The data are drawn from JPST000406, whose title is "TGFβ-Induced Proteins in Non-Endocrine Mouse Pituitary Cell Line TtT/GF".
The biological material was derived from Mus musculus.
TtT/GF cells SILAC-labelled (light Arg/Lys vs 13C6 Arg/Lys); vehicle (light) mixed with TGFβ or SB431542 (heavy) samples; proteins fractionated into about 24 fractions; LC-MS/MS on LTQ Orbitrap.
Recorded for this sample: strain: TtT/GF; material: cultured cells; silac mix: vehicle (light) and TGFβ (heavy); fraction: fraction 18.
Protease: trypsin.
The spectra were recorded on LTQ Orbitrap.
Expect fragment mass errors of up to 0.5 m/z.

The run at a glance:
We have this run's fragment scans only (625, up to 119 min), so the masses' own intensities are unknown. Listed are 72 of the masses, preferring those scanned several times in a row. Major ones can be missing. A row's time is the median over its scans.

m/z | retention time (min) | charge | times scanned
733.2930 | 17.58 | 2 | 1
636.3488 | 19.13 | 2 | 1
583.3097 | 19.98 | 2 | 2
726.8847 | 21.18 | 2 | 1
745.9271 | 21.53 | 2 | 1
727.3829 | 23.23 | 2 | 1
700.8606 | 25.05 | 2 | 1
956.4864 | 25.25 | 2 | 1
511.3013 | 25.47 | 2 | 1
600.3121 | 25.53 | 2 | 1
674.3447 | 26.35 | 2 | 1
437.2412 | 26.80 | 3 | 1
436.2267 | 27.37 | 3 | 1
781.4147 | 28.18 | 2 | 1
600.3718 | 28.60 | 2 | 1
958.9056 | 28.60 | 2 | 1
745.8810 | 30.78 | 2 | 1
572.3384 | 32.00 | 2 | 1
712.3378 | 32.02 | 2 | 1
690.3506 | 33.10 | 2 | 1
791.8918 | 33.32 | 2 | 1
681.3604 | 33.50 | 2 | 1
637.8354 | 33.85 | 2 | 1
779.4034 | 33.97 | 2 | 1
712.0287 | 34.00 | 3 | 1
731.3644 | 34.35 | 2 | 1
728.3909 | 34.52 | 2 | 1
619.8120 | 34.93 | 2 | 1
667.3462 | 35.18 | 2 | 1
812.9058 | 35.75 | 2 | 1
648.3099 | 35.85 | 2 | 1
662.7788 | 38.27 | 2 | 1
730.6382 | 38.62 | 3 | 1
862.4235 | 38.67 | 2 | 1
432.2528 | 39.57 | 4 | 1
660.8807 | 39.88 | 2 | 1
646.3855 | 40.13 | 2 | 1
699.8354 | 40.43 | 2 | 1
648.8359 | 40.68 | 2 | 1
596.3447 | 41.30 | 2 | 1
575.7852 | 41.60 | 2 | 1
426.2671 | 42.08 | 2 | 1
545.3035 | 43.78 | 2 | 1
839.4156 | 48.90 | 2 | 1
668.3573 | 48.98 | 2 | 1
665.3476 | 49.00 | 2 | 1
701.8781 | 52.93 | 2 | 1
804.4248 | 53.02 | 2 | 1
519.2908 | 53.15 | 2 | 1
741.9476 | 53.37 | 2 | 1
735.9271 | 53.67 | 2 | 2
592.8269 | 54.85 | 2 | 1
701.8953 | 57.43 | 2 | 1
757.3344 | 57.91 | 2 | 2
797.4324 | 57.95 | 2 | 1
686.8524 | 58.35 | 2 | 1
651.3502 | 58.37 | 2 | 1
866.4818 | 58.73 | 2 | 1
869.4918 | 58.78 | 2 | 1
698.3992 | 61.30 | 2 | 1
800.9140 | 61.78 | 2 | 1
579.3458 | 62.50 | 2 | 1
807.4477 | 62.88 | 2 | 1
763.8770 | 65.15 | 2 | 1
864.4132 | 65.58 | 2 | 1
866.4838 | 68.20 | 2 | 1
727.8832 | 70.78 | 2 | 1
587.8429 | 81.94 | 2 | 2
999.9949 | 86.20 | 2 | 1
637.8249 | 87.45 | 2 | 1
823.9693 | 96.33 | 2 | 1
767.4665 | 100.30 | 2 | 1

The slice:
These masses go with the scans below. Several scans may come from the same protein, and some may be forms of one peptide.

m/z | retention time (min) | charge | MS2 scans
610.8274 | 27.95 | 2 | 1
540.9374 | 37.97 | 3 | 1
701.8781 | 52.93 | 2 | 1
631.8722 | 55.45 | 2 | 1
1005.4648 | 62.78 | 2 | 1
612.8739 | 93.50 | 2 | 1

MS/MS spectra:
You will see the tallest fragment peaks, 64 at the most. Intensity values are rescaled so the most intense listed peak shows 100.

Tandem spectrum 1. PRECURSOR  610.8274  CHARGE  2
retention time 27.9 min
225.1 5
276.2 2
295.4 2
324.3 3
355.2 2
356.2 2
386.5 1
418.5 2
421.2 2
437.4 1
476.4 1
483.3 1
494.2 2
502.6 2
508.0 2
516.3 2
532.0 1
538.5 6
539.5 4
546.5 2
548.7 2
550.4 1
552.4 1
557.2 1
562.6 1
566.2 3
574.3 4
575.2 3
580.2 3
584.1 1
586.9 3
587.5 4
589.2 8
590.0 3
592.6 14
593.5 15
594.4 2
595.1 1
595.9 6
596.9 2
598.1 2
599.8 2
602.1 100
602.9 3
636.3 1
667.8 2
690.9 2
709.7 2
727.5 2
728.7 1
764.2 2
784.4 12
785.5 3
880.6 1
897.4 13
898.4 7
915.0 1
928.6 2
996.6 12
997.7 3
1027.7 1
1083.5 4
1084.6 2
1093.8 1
Candidate sequences:
  HSVIGSSC(cam)VIR(+6), probability 99%
Source protein: Translation initiation factor eIF2B subunit gamma (Eif2b3, B1AUN2)
Matched peaks:
| m/z | ion |
|---|---|
| 602.1 | precursor-H2O^2 |
| 897.4 | y8 |
| 996.6 | y9 |
| 784.4 | y7 |
| 898.4 | y8+i |
| 225.1 | b2 |
| 1083.5 | y10 |
| 324.3 | b3 |
| 785.5 | y7+i |
| 997.7 | y9+i |
| 276.2 | y2-H2O |
| 1084.6 | y10+i |

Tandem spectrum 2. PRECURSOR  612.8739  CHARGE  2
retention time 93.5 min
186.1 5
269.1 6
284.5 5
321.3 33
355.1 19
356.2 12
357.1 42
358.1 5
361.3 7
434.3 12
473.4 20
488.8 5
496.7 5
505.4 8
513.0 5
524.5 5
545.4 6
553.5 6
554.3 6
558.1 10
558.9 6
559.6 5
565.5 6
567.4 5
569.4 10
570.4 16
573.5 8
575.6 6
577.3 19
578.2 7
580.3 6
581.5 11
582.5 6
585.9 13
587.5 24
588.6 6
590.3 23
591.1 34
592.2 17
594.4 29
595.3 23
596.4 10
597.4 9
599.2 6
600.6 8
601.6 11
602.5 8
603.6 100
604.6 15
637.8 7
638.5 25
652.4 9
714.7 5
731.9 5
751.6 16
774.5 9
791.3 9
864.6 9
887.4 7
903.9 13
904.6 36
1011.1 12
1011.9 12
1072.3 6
Candidate sequences:
  NVFLLGFIPAK(+6), probability 99%
Source protein: Regulator of nonsense transcripts 1 (Upf1, Q9EPU0)
Matched peaks:
| m/z | ion |
|---|---|
| 603.6 | precursor-H2O^2 |
| 904.6 | b8 |
| 321.3 | y3 |
| 638.5 | y6 |
| 587.5 | b5 |
| 751.6 | y7 |
| 570.4 | b5-NH3 |
| 434.3 | y4 |
| 581.5 | y5 |
| 569.4 | b5-H2O |
| 774.5 | b7-NH3 |
| 864.6 | y8 |
| 361.3 | b3 |
| 588.6 | b5+i |

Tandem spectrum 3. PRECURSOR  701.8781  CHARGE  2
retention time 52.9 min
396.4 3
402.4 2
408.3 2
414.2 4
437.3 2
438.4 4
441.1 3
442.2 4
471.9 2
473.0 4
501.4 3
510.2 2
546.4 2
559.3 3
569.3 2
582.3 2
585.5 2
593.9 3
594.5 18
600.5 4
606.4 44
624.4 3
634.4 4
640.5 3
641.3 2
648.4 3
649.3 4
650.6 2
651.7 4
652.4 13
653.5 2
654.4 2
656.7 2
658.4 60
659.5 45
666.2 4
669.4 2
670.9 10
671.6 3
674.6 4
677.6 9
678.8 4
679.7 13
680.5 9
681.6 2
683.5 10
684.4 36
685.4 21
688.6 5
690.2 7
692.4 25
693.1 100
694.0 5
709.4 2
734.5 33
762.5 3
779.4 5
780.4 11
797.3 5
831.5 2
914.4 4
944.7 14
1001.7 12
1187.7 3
Candidate sequences:
  QSWGPLGAPTQVR(+6), probability 99%
Source protein: Coiled-coil domain-containing protein 22 (Ccdc22, Q9JIG7)
Matched peaks:
| m/z | ion |
|---|---|
| 693.1 | precursor-H2O^2 |
| 606.4 | y5 |
| 734.5 | y7 |
| 594.5 | y11^2 |
| 944.7 | y9 |
| 652.4 | b6-NH3 |
| 1001.7 | y10 |
| 780.4 | b8-NH3 |
| 677.6 | y6 |
| 779.4 | b8-H2O |
| 797.3 | b8 |
| 442.2 | b4-NH3 |
| 1187.7 | y11 |
| 441.1 | b4-H2O |
| 709.4 | b7-NH3 |
| 402.4 | b3 |
| 408.3 | y3 |
| 653.5 | b6-NH3+i |
| 669.4 | b6 |

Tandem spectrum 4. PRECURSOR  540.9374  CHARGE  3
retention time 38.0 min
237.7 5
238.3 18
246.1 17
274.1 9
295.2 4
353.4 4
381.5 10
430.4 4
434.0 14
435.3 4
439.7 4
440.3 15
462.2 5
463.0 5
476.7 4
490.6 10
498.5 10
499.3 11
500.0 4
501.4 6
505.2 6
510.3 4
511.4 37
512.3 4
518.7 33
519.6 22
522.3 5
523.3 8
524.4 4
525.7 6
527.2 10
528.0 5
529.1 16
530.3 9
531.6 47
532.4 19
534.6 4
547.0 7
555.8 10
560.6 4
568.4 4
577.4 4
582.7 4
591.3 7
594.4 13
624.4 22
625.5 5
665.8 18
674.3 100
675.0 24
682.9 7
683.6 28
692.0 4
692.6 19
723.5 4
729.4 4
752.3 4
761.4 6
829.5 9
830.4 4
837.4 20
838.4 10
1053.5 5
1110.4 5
Candidate sequences:
  C(cam)IC(cam)K(+6)PGFQLASDGR(+6), probability 99%
Source protein: Fibrillin-1 (Fbn1, Q61554)
Matched peaks:
| m/z | ion |
|---|---|
| 674.3 | y12^2 |
| 511.4 | y5 |
| 683.6 | b12-H2O^2 |
| 624.4 | y6 |
| 692.6 | b12^2 |
| 238.3 | y2 |
| 246.1 | a2 |
| 440.3 | y4 |
| 434.0 | b3 |
| 594.4 | y11^2 |
| 499.3 | b8^2 |
| 555.8 | b9^2 |
| 527.2 | y10^2 |
| 490.6 | b8-H2O^2 |
| 274.1 | b2 |
| 1053.5 | y10 |
| 625.5 | y6+i |
| 568.4 | b4 |
| 353.4 | y3 |
| 512.3 | y5+i |
| 435.3 | b7^2 |

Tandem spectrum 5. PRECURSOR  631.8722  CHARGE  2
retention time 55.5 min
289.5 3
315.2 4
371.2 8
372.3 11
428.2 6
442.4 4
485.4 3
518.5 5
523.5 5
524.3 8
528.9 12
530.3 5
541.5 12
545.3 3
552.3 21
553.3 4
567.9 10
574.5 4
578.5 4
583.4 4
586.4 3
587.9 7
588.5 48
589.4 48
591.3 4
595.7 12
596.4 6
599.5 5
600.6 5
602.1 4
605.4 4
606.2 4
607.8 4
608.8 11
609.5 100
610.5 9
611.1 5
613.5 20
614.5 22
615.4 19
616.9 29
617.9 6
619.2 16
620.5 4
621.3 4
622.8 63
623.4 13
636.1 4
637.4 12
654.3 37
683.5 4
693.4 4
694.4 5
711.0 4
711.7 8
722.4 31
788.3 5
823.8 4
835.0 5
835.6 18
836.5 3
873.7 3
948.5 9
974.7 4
Candidate sequences:
  SNILLLGPTGSGK(+6), probability 99%
Source protein: ATP-dependent clpX-like chaperone, mitochondrial (Clpx, Q9JHS4)
Matched peaks:
| m/z | ion |
|---|---|
| 609.5 | y7 |
| 622.8 | precursor-H2O^2 |
| 588.5 | y12^2 |
| 654.3 | b6 |
| 722.4 | y8 |
| 552.3 | y6 |
| 835.6 | y9 |
| 637.4 | b6-NH3 |
| 541.5 | b5 |
| 610.5 | y7+i |
| 948.5 | y10 or b10-H2O |
| 524.3 | b5-NH3 |
| 711.7 | b7 |
| 428.2 | b4 |
| 694.4 | b7-NH3 |
| 591.3 | y7-H2O |
| 553.3 | y6+i |
| 315.2 | b3 |
| 693.4 | b7-H2O |
| 836.5 | y9+i |

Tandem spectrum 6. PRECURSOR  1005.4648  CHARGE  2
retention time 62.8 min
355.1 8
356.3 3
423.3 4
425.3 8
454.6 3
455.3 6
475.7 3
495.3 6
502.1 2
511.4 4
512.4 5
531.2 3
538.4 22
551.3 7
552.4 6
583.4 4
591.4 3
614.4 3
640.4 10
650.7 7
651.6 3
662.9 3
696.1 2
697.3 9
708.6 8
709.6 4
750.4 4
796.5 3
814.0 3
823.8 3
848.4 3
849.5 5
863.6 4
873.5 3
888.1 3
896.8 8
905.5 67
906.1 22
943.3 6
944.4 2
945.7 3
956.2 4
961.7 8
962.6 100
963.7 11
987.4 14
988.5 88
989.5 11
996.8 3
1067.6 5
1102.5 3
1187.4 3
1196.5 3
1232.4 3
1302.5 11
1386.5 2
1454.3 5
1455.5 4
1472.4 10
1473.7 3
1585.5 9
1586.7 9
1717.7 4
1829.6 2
Candidate sequences:
  VTPEEEEEDEDGIIMIR(+6), probability 99%
Source protein: Sodium/hydrogen exchanger 1 (Slc9a1, Q61165)
Matched peaks:
| m/z | ion |
|---|---|
| 905.5 | y15^2 |
| 538.4 | y4 |
| 1302.5 | b11 |
| 1472.4 | b13 |
| 1585.5 | b14 |
| 1586.7 | b14+i |
| 708.6 | y6 |
| 425.3 | y3 |
| 943.3 | b8 |
| 1067.6 | y9 |
| 709.6 | y6+i |
| 796.5 | b7-H2O |
| 1196.5 | y10 |
| 1187.4 | b10 |
| 944.4 | b8+i |
| 1829.6 | b16 |

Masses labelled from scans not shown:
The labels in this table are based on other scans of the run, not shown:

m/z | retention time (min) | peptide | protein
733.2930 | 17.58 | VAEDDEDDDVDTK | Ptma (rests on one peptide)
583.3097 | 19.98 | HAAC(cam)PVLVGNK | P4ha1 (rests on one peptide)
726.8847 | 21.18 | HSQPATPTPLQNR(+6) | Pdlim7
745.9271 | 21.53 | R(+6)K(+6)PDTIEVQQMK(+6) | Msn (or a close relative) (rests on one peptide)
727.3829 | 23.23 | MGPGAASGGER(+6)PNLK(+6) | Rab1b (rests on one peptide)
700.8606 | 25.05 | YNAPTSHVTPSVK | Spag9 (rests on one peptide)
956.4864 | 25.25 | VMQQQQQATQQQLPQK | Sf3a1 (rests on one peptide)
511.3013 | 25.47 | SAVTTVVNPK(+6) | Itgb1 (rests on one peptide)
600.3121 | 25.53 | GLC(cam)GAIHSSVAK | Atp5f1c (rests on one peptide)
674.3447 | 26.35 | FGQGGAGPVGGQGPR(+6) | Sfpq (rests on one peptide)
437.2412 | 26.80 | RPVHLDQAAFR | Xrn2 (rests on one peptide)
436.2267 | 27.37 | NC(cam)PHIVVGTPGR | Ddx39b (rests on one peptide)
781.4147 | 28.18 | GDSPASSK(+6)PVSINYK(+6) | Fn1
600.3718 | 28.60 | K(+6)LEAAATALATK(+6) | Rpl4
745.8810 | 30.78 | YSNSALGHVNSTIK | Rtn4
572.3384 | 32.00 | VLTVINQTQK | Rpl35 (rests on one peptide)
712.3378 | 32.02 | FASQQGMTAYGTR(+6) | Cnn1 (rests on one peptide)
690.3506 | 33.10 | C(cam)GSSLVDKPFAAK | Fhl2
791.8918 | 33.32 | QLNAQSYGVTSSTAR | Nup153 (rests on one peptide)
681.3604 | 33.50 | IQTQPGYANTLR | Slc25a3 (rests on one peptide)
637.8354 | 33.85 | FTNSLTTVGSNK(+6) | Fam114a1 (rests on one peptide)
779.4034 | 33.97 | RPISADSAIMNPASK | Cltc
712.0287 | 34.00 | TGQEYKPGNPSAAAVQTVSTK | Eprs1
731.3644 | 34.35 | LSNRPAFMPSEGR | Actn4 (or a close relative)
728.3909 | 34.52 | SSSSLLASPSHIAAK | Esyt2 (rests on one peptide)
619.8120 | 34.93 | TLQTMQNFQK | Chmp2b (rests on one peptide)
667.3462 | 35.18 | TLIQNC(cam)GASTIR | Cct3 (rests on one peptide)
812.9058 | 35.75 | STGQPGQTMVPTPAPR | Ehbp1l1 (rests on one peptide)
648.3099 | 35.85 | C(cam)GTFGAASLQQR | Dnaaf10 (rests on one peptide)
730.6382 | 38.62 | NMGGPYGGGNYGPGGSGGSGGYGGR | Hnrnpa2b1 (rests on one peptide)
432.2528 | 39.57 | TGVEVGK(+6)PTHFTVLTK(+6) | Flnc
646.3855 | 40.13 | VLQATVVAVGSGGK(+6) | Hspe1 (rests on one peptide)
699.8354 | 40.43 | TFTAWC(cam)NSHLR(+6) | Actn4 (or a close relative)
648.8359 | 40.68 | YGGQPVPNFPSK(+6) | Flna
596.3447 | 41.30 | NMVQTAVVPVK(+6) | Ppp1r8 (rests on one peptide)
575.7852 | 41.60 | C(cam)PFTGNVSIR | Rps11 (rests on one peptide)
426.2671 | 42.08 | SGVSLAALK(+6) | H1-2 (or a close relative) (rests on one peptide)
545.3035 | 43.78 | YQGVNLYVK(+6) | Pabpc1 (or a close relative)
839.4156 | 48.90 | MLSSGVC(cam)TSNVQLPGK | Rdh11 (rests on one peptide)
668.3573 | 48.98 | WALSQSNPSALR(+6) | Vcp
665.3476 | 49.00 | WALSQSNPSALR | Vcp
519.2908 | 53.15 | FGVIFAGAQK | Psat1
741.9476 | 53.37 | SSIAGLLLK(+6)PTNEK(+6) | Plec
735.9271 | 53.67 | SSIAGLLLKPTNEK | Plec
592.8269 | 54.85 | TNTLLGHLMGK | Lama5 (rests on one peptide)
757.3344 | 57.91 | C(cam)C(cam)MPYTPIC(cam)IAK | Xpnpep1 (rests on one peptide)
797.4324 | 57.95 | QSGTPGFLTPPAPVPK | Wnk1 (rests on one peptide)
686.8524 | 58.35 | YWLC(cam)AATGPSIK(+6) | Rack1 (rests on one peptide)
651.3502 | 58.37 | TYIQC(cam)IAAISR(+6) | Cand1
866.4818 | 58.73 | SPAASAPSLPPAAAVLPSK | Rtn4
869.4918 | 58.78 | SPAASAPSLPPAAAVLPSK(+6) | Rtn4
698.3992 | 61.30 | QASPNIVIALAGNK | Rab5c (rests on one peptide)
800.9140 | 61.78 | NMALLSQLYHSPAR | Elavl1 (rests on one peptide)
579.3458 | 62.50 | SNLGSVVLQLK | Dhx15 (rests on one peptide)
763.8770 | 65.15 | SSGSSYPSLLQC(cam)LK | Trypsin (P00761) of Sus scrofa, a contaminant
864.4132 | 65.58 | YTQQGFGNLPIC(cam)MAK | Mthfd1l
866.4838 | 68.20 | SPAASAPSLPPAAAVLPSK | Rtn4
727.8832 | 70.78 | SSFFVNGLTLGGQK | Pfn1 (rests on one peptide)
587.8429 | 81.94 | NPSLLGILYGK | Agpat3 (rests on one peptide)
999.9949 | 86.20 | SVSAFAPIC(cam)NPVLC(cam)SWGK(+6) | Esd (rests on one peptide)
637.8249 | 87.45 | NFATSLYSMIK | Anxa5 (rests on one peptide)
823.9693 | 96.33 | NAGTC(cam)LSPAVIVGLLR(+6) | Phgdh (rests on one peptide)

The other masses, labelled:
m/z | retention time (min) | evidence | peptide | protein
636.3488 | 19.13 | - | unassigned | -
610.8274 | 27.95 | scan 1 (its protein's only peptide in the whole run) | HSVIGSSC(cam)VIR(+6) | Eif2b3 (rests on one peptide)
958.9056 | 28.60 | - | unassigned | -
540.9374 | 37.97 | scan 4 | C(cam)IC(cam)K(+6)PGFQLASDGR(+6) | Fbn1
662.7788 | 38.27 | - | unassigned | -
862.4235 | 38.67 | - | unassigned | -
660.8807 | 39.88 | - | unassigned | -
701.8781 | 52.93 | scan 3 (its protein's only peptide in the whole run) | QSWGPLGAPTQVR(+6) | Ccdc22 (rests on one peptide)
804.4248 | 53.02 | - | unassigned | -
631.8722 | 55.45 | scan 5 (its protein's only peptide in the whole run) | SNILLLGPTGSGK(+6) | Clpx (rests on one peptide)
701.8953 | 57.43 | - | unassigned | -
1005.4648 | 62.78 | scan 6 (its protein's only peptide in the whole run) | VTPEEEEEDEDGIIMIR(+6) | Slc9a1 (rests on one peptide)
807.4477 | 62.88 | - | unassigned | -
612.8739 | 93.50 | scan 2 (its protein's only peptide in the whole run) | NVFLLGFIPAK(+6) | Upf1 (rests on one peptide)
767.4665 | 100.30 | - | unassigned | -